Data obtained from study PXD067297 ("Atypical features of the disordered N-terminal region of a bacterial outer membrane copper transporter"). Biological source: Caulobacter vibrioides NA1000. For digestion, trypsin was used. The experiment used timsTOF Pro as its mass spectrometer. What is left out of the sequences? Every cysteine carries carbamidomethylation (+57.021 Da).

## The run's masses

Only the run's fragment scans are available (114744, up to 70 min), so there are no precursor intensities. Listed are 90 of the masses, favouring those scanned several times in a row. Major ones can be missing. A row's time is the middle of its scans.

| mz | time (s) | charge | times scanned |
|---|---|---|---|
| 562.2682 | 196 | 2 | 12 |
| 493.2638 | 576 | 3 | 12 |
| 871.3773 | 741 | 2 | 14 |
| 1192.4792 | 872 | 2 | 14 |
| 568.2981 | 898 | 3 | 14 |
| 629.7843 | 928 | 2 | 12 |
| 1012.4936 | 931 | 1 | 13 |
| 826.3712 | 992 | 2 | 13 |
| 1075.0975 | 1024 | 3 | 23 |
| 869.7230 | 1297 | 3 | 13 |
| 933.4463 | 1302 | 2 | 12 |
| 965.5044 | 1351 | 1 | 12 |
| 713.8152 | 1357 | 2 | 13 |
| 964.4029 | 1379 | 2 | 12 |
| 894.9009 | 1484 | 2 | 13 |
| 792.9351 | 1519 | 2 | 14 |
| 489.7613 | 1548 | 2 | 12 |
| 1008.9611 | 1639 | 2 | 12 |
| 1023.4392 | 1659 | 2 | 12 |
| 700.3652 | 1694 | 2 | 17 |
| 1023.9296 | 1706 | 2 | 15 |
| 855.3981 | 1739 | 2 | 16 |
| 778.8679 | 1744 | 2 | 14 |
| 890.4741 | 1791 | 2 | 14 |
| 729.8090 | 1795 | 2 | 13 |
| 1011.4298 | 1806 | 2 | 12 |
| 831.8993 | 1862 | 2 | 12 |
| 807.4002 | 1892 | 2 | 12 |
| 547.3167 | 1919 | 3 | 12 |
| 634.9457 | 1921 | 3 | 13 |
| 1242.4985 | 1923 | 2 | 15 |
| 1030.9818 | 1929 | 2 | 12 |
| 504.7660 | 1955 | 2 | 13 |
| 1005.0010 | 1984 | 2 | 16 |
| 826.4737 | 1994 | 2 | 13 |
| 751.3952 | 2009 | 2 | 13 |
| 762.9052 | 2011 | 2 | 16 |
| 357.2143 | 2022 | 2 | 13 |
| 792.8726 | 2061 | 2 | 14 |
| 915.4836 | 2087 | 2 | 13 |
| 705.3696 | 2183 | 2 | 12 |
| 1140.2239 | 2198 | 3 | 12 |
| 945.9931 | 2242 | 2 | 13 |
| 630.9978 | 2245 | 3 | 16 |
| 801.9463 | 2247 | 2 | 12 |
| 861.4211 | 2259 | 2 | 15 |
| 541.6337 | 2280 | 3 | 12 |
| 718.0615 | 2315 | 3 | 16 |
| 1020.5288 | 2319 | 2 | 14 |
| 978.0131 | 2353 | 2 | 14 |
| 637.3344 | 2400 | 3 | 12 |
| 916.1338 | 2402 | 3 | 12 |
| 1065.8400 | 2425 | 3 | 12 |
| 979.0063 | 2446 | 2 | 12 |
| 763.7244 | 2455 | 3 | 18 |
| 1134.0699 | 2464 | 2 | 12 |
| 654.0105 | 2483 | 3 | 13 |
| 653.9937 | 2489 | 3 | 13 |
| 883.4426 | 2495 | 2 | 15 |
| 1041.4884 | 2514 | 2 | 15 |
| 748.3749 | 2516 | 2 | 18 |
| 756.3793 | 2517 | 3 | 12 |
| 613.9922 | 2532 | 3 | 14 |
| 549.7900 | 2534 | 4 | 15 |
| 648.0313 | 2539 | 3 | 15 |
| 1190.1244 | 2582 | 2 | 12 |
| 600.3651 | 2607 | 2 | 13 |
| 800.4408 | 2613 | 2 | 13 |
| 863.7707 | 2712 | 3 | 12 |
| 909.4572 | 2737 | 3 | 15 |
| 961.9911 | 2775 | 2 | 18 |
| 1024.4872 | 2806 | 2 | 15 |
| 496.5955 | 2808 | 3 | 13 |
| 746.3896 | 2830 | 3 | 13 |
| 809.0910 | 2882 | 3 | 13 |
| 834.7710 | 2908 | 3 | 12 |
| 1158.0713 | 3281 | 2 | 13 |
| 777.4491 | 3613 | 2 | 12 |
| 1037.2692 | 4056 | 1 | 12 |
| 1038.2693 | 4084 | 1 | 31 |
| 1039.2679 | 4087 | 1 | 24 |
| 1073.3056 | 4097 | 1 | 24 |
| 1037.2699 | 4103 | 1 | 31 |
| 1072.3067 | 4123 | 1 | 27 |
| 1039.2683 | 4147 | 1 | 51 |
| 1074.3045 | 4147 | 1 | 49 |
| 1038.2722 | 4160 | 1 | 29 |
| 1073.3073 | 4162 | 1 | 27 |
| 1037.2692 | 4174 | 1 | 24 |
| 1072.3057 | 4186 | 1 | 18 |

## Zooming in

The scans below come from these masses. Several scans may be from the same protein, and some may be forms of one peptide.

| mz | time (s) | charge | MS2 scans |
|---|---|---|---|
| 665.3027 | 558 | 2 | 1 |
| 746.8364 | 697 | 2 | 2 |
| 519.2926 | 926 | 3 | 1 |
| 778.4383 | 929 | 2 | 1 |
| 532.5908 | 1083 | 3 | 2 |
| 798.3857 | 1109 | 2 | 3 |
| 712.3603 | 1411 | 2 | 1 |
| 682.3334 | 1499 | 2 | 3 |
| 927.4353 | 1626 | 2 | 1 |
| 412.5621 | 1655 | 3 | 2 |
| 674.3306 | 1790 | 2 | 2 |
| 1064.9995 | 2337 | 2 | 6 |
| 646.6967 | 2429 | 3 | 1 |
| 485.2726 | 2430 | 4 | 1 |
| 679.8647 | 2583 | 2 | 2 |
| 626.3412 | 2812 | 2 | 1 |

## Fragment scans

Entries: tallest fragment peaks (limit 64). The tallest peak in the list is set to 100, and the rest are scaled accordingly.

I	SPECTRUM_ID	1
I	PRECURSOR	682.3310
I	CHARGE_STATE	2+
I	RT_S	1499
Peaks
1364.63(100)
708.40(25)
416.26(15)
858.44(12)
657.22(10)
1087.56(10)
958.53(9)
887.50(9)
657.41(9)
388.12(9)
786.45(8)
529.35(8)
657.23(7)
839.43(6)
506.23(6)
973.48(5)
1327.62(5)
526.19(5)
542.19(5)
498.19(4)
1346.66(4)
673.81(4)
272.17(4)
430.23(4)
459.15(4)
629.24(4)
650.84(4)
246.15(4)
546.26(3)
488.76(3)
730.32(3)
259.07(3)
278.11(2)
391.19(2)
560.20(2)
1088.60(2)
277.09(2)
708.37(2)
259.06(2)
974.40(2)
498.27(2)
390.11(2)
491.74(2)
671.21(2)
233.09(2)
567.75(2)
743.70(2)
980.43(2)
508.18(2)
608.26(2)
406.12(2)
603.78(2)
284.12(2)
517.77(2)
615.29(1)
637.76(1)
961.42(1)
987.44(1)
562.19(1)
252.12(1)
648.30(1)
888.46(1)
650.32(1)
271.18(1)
Best candidate: EM(+15.99)EATEQLGLAR
Match probability: 99%
Protein: Phosphonates-binding protein (CCNA_00367, A0A0H3C4D8)
Annotated peaks: 416.26: y4, 1087.56: y10, 958.53: y9, 887.50: y8, 657.41: y6, 388.12: b3-H2O, 786.45: y7, 529.35: y5, 673.81: precursor-NH3++, 459.15: b4-H2O, 246.15: y2, 259.07: b2-H2O, 560.20: b5-H2O, 277.09: b2, 406.12: b3
Likely co-fragmented peptide: SADDHMPLPEPR/2 at m/z 682.81, with 272.17: y2, 498.27: y4, 526.19: b5, 657.23: b6, 708.40: y6

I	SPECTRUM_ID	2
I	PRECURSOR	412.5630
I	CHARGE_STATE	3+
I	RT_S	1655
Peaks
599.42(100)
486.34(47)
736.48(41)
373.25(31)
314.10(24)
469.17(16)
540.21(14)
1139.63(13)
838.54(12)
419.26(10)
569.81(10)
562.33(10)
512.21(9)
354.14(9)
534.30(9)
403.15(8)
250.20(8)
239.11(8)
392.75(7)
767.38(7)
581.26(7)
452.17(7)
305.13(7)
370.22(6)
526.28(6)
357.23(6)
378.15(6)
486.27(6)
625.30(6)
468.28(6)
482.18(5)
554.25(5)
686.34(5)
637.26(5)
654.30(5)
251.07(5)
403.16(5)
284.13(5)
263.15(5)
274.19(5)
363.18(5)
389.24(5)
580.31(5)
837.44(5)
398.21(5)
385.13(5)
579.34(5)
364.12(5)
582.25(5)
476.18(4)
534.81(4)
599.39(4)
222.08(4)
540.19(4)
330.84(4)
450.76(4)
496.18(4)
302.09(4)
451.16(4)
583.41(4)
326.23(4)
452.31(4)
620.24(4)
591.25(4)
Best candidate: PADDTHLLVVR
Match probability: 99%
Protein: Phosphonates-binding protein (CCNA_00367, A0A0H3C4D8)
Annotated peaks: 599.42: y5, 486.34: y4, 736.48: y6, 373.25: y3, 469.17: internal-DDTH, 419.26: y7++, 569.81: y10++, 534.30: y9++, 239.11: internal-TH, 482.18: b5-H2O, 637.26: b6, 284.13: b3, 274.19: y2

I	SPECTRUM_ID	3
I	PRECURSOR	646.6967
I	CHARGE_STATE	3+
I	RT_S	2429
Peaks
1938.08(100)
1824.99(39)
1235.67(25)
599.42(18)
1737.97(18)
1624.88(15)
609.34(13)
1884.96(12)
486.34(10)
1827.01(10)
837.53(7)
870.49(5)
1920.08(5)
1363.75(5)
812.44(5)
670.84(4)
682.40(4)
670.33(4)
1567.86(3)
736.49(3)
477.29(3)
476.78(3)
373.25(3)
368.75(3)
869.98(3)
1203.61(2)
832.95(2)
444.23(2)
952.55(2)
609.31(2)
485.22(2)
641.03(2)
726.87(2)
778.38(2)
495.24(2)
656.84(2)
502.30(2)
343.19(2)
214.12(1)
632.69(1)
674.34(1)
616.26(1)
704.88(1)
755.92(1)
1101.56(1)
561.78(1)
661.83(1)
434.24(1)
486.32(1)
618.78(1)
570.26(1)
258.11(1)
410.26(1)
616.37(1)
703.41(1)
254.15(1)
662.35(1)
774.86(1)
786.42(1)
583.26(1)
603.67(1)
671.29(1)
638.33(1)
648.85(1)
Compared with scan 2, this peptide measures about 702.40 Da heavier. Recurring here: scan 2's y3, y4, y5 and y6.
Best candidate: LSIGGFKPADDTHLLVVR
Match probability: 99%
Protein: Phosphonates-binding protein (CCNA_00367, A0A0H3C4D8)
Annotated peaks: 1938.08: precursor, 1824.99: y17, 1235.67: y11, 599.42: y5, 1737.97: y16, 1624.88: y15, 609.34: y11-H2O++, 486.34: y4, 837.53: y7, 1363.75: y12, 670.84: b13++ isotope, 682.40: y12++, 670.33: b13++, 1567.86: y14, 736.49: y6, 477.29: y8++ isotope, 476.78: y8++, 373.25: y3, 368.75: y6++, 832.95: b16++, 952.55: y8, 641.03: precursor-NH3+++, 726.87: b14++, 755.92: y13++, 1101.56: b11, 661.83: b13-NH3++, 410.26: y7-H2O++, 703.41: b7

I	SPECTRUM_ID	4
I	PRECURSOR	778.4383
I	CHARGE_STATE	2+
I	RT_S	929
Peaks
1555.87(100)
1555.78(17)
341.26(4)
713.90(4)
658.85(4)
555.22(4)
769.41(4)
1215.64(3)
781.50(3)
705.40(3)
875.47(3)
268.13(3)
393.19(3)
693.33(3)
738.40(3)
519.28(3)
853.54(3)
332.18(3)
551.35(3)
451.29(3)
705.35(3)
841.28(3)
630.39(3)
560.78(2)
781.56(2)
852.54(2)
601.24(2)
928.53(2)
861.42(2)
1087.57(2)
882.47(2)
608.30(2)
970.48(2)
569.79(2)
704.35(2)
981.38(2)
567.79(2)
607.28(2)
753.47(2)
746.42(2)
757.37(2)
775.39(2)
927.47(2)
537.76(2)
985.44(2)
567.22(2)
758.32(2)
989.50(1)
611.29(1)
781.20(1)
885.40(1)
Best candidate: KLVQVNVAPHDAHK
Match probability: 90%
Protein: Myo-inositol catabolism protein IolD (iolD, A0A0H3C735)
Annotated peaks: 341.26: b3, 1215.64: y11, 781.50: b7, 705.40: b13++, 551.35: b5-NH3, 852.54: b8, 1087.57: y10, 970.48: y9-H2O, 704.35: y6, 757.37: y7-H2O, 775.39: y7

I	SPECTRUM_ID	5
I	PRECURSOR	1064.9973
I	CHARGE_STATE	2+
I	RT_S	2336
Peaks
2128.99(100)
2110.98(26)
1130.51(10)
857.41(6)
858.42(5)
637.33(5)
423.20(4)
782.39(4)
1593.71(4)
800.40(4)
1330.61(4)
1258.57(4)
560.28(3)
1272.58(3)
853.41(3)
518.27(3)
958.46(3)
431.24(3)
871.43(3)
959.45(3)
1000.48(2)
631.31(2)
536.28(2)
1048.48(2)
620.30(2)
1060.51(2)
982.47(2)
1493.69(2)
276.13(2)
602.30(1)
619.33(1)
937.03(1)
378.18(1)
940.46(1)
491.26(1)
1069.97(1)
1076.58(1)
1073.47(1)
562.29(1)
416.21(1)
Best candidate: QFFLTYAQGDTPEAEQQR
Match probability: 99%
Protein: Phosphonates-binding protein (CCNA_00367, A0A0H3C4D8)
Annotated peaks: 2128.99: precursor, 1130.51: y10, 857.41: y7, 637.33: b5, 423.20: b3, 782.39: b6-H2O, 1593.71: y14, 800.40: b6, 1258.57: y11, 560.28: y4, 1272.58: b11, 853.41: b7-H2O, 518.27: b4-H2O, 958.46: y8, 431.24: y3, 871.43: b7, 631.31: y5, 536.28: b4, 620.30: b5-NH3, 982.47: b8-NH3, 276.13: b2, 619.33: b5-H2O, 940.46: y8-H2O, 1073.47: y9

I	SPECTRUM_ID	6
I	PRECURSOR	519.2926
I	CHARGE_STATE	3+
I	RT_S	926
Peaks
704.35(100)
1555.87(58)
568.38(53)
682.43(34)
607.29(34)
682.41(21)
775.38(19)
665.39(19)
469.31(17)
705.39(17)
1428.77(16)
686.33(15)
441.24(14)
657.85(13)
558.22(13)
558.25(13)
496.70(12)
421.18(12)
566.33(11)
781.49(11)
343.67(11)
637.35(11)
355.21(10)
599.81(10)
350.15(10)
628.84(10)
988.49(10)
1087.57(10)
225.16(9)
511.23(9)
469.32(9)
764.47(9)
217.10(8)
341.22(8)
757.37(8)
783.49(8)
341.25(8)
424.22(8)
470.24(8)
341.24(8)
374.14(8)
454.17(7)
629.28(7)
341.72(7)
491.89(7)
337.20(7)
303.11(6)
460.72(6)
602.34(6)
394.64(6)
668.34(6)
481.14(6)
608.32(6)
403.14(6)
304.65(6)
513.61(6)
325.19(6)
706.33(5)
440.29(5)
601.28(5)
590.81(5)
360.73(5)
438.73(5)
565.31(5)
The same neutral mass as scan 4, at another charge and at about the same time. Recurring here: that scan's b3, b7, b13++, y6, y7 and y10.
Best candidate: KLVQVNVAPHDAHK
Match probability: 99%
Protein: Myo-inositol catabolism protein IolD (iolD, A0A0H3C735)
Annotated peaks: 704.35: y6, 1555.87: precursor, 568.38: b5, 682.43: b6, 607.29: y5, 775.38: y7, 665.39: b6-NH3, 469.31: b4, 705.39: b13++, 686.33: y6-H2O, 441.24: internal-VQVN, 657.85: y12++, 421.18: internal-APHD, 781.49: b7, 343.67: y6-H2O++, 355.21: y3, 599.81: y11-NH3++, 350.15: internal-PHD, 988.49: y9, 1087.57: y10, 225.16: b2-NH3, 764.47: b7-NH3, 341.22: internal-LVQ, 757.37: y7-H2O, 341.25: b3, 470.24: y4, 341.72: b6++, 337.20: y3-H2O, 608.32: y11++, 513.61: precursor-NH3+++

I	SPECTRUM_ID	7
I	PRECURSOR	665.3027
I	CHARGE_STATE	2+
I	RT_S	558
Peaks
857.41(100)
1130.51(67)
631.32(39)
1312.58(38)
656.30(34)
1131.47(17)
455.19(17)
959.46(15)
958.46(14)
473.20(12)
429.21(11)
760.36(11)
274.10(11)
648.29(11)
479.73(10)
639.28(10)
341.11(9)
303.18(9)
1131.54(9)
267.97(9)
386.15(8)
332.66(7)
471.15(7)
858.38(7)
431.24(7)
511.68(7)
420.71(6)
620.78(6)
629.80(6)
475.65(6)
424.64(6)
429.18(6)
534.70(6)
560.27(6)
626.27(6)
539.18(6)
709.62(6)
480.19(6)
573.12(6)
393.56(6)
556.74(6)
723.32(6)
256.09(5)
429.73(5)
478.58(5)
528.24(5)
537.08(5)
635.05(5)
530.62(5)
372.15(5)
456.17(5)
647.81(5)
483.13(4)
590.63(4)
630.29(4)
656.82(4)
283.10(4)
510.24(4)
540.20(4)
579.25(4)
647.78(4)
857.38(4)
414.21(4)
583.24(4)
Compared with scan 5, this peptide measures about 799.39 Da lighter. Shared peaks include scan 5's y3, y5, y7, y8 and y10. Moved by the same mass: that scan's b11 to 473.20 (b5 here).
Best candidate: AQGDTPEAEQQR
Match probability: 99%
Protein: Phosphonates-binding protein (CCNA_00367, A0A0H3C4D8)
Annotated peaks: 857.41: y7, 1130.51: y10, 631.32: y5, 656.30: precursor-H2O++, 455.19: b5-H2O, 959.46: y8 isotope, 958.46: y8, 473.20: b5, 429.21: y7++, 760.36: y6, 274.10: internal-GDT, 479.73: y8++, 303.18: y2, 431.24: y3, 620.78: y11-H2O++, 256.09: internal-GDT-H2O, 528.24: y9-H2O++, 372.15: b4, 456.17: b5-NH3, 414.21: y3-NH3

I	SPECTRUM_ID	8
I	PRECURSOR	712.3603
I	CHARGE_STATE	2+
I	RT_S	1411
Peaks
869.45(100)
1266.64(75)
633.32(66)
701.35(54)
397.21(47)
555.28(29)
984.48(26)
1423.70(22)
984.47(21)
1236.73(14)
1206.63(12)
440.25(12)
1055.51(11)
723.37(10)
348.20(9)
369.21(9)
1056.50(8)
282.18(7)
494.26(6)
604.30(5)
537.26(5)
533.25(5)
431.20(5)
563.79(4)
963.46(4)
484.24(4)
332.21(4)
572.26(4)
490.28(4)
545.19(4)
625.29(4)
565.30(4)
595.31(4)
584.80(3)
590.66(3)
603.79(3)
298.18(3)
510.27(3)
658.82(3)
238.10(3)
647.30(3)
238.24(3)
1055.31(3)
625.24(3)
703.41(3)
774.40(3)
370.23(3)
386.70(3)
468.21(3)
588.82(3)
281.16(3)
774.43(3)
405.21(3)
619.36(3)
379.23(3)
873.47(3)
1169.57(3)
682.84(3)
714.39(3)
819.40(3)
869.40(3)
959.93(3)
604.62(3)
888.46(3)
Best candidate: ASPLADPAPAADTAR
Match probability: 99%
Protein: 7,8-dihydroneopterin aldolase (CCNA_00421, A0A0H3C4M3)
Annotated peaks: 869.45: y9, 633.32: y13++, 701.35: y7, 397.21: internal-PLAD, 555.28: b6, 984.48: y10, 440.25: b5, 1055.51: y11, 723.37: b8, 369.21: b4, 494.26: internal-PLADP, 604.30: y6, 537.26: b6-H2O, 565.30: internal-PLADPA, 584.80: y12++, 386.70: y8++

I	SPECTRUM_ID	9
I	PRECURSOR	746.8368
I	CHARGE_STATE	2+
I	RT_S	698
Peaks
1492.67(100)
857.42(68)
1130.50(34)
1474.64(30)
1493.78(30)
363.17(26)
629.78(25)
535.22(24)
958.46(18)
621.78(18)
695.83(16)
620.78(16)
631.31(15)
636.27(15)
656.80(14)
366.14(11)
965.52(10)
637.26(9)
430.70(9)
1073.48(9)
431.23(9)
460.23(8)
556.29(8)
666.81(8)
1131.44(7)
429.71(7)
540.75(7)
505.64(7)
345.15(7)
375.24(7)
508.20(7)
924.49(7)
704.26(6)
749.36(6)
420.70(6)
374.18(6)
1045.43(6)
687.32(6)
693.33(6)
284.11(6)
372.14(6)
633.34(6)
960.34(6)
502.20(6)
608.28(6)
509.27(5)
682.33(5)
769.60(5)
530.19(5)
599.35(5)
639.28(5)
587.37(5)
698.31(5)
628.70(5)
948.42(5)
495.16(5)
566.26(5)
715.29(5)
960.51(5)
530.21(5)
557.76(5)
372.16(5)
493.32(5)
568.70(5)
Compared with scan 7, the neutral mass is about 163.07 Da heavier. Recurring here: that scan's y5, y7, y8 and y10. Moved by the same mass: that scan's b4 to 535.22 (b5 here), b5 to 636.27 (b6 here).
Best candidate: YAQGDTPEAEQQR
Match probability: 99%
Protein: Phosphonates-binding protein (CCNA_00367, A0A0H3C4D8)
Annotated peaks: 1492.67: precursor, 857.42: y7, 1130.50: y10, 363.17: b3, 629.78: y11++, 535.22: b5, 958.46: y8, 620.78: y11-H2O++, 631.31: y5, 636.27: b6, 656.80: y12-NH3++, 1073.48: y9, 431.23: y3, 345.15: b3-H2O, 420.70: y7-NH3++, 1045.43: b10-NH3

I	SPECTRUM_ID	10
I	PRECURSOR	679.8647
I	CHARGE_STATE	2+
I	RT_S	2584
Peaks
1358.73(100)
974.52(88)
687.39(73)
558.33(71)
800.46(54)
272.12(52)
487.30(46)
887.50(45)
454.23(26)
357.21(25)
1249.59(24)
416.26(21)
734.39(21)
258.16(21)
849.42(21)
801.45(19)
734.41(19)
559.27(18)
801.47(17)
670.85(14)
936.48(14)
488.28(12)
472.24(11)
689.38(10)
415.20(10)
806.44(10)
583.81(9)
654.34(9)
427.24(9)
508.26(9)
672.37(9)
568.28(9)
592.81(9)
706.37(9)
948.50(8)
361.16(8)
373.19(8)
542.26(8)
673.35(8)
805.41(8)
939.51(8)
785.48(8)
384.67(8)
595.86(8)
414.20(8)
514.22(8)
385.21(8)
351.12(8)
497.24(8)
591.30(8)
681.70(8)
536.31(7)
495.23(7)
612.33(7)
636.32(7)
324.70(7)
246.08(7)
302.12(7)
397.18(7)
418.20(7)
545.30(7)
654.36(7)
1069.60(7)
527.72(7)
Best candidate: VGDLSSLEAALQR
Match probability: 99%
Protein: Myo-inositol catabolism protein IolD (iolD, A0A0H3C735)
Annotated peaks: 1358.73: precursor, 974.52: y9, 687.39: y6, 558.33: y5, 800.46: y7, 272.12: b3, 487.30: y4, 887.50: y8, 454.23: b5-H2O, 357.21: a4, 416.26: y3, 559.27: b6, 670.85: precursor-H2O++, 472.24: b5, 654.34: b7-H2O, 672.37: b7, 592.81: y11-H2O++, 385.21: b4, 1069.60: y10-H2O

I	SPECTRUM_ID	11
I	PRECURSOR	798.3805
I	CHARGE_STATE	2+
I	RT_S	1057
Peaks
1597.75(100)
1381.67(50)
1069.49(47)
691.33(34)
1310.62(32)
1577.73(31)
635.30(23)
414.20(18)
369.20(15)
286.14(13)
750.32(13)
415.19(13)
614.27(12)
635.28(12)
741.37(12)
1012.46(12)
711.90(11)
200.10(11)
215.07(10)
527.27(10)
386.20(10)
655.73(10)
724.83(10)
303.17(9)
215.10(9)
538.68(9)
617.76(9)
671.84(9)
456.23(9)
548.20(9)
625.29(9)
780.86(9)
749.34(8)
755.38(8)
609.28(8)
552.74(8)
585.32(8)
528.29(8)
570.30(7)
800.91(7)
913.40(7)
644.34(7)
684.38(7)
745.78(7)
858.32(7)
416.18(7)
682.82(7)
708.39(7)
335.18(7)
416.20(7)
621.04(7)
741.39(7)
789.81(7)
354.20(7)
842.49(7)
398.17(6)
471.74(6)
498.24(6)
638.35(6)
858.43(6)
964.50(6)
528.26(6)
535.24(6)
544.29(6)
Best candidate: VDAQIGVYDHEHGR
Match probability: 99%
Protein: 7,8-dihydroneopterin aldolase (CCNA_00421, A0A0H3C4M3)
Annotated peaks: 1381.67: y12, 1069.49: y9, 691.33: y12++, 1310.62: y11, 635.30: y5, 414.20: b4, 369.20: y3, 286.14: b3, 750.32: y6, 1012.46: y8, 527.27: b5, 386.20: a4, 215.10: b2, 913.40: y7, 682.82: b12++, 498.24: y4, 535.24: y9++

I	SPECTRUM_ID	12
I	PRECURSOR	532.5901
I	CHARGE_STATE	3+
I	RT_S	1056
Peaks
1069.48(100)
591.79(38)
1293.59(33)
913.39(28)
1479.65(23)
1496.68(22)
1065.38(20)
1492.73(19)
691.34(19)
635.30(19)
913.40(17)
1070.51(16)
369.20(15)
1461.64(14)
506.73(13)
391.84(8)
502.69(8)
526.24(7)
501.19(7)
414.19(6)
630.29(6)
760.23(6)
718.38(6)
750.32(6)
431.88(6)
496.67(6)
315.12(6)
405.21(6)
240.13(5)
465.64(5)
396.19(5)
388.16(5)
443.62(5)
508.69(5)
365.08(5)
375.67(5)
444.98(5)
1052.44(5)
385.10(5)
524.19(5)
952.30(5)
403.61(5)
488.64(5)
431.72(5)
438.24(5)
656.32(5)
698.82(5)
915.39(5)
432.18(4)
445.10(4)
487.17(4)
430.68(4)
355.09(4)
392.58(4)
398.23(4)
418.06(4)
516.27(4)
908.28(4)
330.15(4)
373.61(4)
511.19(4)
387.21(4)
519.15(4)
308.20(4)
The same neutral mass as scan 11, at another charge and at about the same time. The peaks in common include that scan's b4, y3, y5, y6, y7, y9 and y12++.
Best candidate: VDAQIGVYDHEHGR
Match probability: 99%
Protein: 7,8-dihydroneopterin aldolase (CCNA_00421, A0A0H3C4M3)
Annotated peaks: 1069.48: y9, 591.79: y10++, 1293.59: y11-NH3, 913.39: y7, 1479.65: y13-NH3, 1496.68: y13, 691.34: y12++, 635.30: y5, 369.20: y3, 506.73: y8++, 526.24: y9-H2O++, 414.19: b4, 750.32: y6, 396.19: b4-H2O, 375.67: y6++, 1052.44: y9-NH3

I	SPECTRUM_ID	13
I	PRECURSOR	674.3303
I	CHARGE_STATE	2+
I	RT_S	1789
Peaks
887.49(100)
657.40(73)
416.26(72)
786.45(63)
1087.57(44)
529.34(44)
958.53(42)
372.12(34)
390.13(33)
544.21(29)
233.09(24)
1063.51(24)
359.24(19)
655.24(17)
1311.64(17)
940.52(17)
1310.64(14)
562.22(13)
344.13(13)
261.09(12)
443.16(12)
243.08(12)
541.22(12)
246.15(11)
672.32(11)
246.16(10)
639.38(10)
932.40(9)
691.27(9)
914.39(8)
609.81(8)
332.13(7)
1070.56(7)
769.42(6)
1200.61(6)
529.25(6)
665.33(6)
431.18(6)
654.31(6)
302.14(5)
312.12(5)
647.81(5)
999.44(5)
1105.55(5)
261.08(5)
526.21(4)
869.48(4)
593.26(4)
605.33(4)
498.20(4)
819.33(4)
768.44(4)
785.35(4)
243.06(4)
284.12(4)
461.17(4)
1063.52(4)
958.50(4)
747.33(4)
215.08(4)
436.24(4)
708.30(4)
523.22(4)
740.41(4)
Against scan 1, this peptide measures about 16.00 Da lighter. Recurring here: that scan's y2, y4, y5, y6, y7, y8, y9 and y10. Moved by the same mass: scan 1's b2 to 261.09.
Best candidate: EMEATEQLGLAR
Match probability: 99%
Protein: Phosphonates-binding protein (CCNA_00367, A0A0H3C4D8)
Annotated peaks: 887.49: y8, 657.40: y6, 416.26: y4, 786.45: y7, 1087.57: y10, 529.34: y5, 958.53: y9, 372.12: b3-H2O, 390.13: b3, 544.21: b5-H2O, 233.09: a2, 359.24: y3, 940.52: y9-H2O, 562.22: b5, 261.09: b2, 443.16: b4-H2O, 243.08: b2-H2O, 246.16: y2, 932.40: b8, 691.27: b6, 914.39: b8-H2O, 609.81: y11++, 332.13: internal-MEA, 1070.56: y10-NH3, 769.42: y7-NH3, 1200.61: y11-H2O, 665.33: precursor-H2O++, 431.18: internal-EATE, 302.14: internal-EAT, 869.48: y8-H2O, 819.33: b7, 768.44: y7-H2O, 461.17: b4

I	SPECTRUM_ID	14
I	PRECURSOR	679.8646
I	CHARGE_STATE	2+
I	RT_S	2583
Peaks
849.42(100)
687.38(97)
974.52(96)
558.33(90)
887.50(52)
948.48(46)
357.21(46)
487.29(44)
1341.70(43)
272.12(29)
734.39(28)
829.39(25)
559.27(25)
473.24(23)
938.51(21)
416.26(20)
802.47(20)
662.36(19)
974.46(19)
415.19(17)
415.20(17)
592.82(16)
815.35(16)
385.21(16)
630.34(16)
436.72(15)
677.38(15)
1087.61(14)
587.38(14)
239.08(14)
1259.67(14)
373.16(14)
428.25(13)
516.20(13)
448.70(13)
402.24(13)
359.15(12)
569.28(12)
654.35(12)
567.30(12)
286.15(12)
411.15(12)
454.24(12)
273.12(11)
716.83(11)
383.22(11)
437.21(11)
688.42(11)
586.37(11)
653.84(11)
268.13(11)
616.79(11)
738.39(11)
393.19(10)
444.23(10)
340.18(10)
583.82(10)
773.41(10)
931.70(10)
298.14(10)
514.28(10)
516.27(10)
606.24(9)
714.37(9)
Same precursor as scan 10 and at about the same time. Recurring here: scan 10's b4, b6, y3, y4, y5, y6, y8 and y9.
Best candidate: VGDLSSLEAALQR
Match probability: 99%
Protein: Myo-inositol catabolism protein IolD (iolD, A0A0H3C735)
Annotated peaks: 687.38: y6, 974.52: y9, 558.33: y5, 887.50: y8, 487.29: y4, 272.12: b3, 559.27: b6, 416.26: y3, 592.82: y11-H2O++, 385.21: b4, 630.34: y12++, 1087.61: y10, 1259.67: y12, 654.35: b7-H2O, 286.15: y2-NH3

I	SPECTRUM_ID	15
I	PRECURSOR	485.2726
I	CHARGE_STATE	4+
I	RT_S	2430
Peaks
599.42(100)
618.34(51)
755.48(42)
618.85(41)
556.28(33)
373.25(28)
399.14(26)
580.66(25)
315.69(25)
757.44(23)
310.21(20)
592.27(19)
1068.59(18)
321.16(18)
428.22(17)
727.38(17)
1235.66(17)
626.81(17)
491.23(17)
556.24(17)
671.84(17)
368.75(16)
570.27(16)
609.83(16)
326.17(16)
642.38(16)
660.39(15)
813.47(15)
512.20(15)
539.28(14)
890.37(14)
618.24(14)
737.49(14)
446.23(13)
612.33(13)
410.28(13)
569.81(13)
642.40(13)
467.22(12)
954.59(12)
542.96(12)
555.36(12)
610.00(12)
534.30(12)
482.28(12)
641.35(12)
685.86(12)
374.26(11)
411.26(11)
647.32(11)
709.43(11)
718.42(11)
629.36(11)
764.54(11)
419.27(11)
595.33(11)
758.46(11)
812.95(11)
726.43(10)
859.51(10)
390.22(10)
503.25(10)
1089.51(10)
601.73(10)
Same neutral mass as scan 3, at another charge and at about the same time. Shared peaks include scan 3's y3, y5, y6++ and y11.
Best candidate: LSIGGFKPADDTHLLVVR
Match probability: 90%
Protein: Phosphonates-binding protein (CCNA_00367, A0A0H3C4D8)
Annotated peaks: 599.42: y5, 618.34: y11++, 373.25: y3, 1235.66: y11, 368.75: y6++, 609.83: y11-NH3++, 569.81: y10++, 467.22: internal-DTHL, 534.30: y9++, 419.27: y7++, 812.95: y15++

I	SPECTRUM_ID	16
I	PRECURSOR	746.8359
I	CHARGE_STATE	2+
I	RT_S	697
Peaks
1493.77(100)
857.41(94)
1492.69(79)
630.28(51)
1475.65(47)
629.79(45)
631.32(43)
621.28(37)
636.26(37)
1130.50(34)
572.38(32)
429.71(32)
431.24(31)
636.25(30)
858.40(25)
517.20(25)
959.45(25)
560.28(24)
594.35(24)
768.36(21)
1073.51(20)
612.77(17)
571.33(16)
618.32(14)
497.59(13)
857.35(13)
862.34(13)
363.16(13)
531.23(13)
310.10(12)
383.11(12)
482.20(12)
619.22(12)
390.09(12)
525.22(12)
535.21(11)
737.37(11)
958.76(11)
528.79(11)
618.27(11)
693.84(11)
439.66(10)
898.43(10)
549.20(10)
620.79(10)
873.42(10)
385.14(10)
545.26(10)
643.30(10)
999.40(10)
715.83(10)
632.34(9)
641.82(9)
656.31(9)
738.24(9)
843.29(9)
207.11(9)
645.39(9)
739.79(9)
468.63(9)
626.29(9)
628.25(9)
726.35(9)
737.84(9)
Same precursor as scan 9 and at about the same time. The peaks in common include that scan's b3, b5, b6, y3, y5, y7, y10 and y11++.
Best candidate: YAQGDTPEAEQQR
Match probability: 99%
Protein: Phosphonates-binding protein (CCNA_00367, A0A0H3C4D8)
Annotated peaks: 857.41: y7, 630.28: y11++ isotope, 629.79: y11++, 631.32: y5, 621.28: y11-NH3++, 636.26: b6, 1130.50: y10, 431.24: y3, 517.20: b5-H2O, 560.28: y4, 363.16: b3, 535.21: b5, 620.79: y11-H2O++, 656.31: y12-H2O++, 207.11: a2, 737.84: precursor-H2O++

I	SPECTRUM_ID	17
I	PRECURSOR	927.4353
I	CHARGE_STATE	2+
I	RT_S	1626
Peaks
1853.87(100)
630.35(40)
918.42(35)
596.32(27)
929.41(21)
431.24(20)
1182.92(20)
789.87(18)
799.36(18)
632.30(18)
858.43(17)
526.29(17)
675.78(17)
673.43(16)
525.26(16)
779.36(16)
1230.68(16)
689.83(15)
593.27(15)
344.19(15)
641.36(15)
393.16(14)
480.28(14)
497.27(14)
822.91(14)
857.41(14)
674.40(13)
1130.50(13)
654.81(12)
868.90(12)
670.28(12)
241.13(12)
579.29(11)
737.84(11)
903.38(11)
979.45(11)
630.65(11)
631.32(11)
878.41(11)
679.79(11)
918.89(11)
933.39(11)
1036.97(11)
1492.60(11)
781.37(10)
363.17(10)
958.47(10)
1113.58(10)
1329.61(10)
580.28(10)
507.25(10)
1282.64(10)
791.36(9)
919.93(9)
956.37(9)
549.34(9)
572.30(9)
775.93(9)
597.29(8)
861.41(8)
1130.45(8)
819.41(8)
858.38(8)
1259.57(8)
Compared with scan 5, the neutral mass is about 275.12 Da lighter. Shared peaks include scan 5's y3, y5, y7, y8 and y10. Shifted by that mass: that scan's b7 to 596.32 (b5 here).
Best candidate: FLTYAQGDTPEAEQQR
Match probability: 90%
Protein: Phosphonates-binding protein (CCNA_00367, A0A0H3C4D8)
Annotated peaks: 1853.87: precursor, 918.42: precursor-H2O++, 596.32: b5, 431.24: y3, 344.19: b3-H2O, 857.41: y7, 1130.50: y10, 737.84: y13-H2O++, 979.45: b9-H2O, 631.32: y5, 878.41: b8-H2O, 363.17: internal-YAQ, 958.47: y8, 1329.61: y12, 507.25: b4-H2O

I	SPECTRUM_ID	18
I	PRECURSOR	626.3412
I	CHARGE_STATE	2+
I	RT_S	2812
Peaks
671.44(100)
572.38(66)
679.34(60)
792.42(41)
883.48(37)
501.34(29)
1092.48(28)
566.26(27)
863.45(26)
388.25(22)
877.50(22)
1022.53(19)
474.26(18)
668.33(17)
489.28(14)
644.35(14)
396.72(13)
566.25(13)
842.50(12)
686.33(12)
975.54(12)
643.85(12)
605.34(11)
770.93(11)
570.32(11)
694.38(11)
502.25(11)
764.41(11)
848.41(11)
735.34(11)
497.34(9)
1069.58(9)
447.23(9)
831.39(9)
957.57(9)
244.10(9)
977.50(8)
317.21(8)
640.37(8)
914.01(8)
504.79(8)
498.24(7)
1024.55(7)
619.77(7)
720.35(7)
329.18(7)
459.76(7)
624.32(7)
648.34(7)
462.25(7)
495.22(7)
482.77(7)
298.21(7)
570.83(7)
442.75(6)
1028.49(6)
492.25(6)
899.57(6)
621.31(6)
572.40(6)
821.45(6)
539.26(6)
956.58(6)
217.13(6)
Best candidate: none found
Part of the spectrum fits: EDIKEAYAGDIVALAGLK/3 at m/z 626.00, with 388.25: y4, 501.34: y5, 572.38: y6, 671.44: y7, 686.33: b6, 956.58: y10, 1092.48: b10

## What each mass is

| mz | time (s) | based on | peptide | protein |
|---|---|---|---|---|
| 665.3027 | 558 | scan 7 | AQGDTPEAEQQR | Phosphonates-binding protein (A0A0H3C4D8) |
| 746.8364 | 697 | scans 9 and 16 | YAQGDTPEAEQQR | Phosphonates-binding protein (A0A0H3C4D8) |
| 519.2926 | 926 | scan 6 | KLVQVNVAPHDAHK | iolD |
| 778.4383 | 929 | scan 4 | KLVQVNVAPHDAHK | iolD |
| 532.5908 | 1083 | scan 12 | VDAQIGVYDHEHGR | 7,8-dihydroneopterin aldolase (A0A0H3C4M3) |
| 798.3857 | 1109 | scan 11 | VDAQIGVYDHEHGR | 7,8-dihydroneopterin aldolase (A0A0H3C4M3) |
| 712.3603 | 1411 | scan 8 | ASPLADPAPAADTAR | 7,8-dihydroneopterin aldolase (A0A0H3C4M3) |
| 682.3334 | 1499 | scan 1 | EM(+15.99)EATEQLGLAR | Phosphonates-binding protein (A0A0H3C4D8) |
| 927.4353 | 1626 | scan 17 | FLTYAQGDTPEAEQQR | Phosphonates-binding protein (A0A0H3C4D8) |
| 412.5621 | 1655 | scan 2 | PADDTHLLVVR | Phosphonates-binding protein (A0A0H3C4D8) |
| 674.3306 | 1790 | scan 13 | EMEATEQLGLAR | Phosphonates-binding protein (A0A0H3C4D8) |
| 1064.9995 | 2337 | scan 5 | QFFLTYAQGDTPEAEQQR | Phosphonates-binding protein (A0A0H3C4D8) |
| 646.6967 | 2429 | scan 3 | LSIGGFKPADDTHLLVVR | Phosphonates-binding protein (A0A0H3C4D8) |
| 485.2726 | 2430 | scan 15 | LSIGGFKPADDTHLLVVR | Phosphonates-binding protein (A0A0H3C4D8) |
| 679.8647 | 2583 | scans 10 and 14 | VGDLSSLEAALQR | iolD |
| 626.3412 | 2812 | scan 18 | no label | - |

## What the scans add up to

- Scans 1, 2, 3, 5, 7, 9, 13, 15, 16 and 17: 7 peptides of Phosphonates-binding protein (CCNA_00367, A0A0H3C4D8). These scans cover residues 252-269 and 275-304 of its 341 residues.
- Scans 4, 6, 10 and 14: 2 peptides of Myo-inositol catabolism protein IolD (iolD, A0A0H3C735). These scans cover residues 323-336 and 545-557 of its 614 residues.
- Scans 8, 11 and 12: 2 peptides of 7,8-dihydroneopterin aldolase (CCNA_00421, A0A0H3C4M3). These scans cover residues 3-17 and 30-43 of its 134 residues.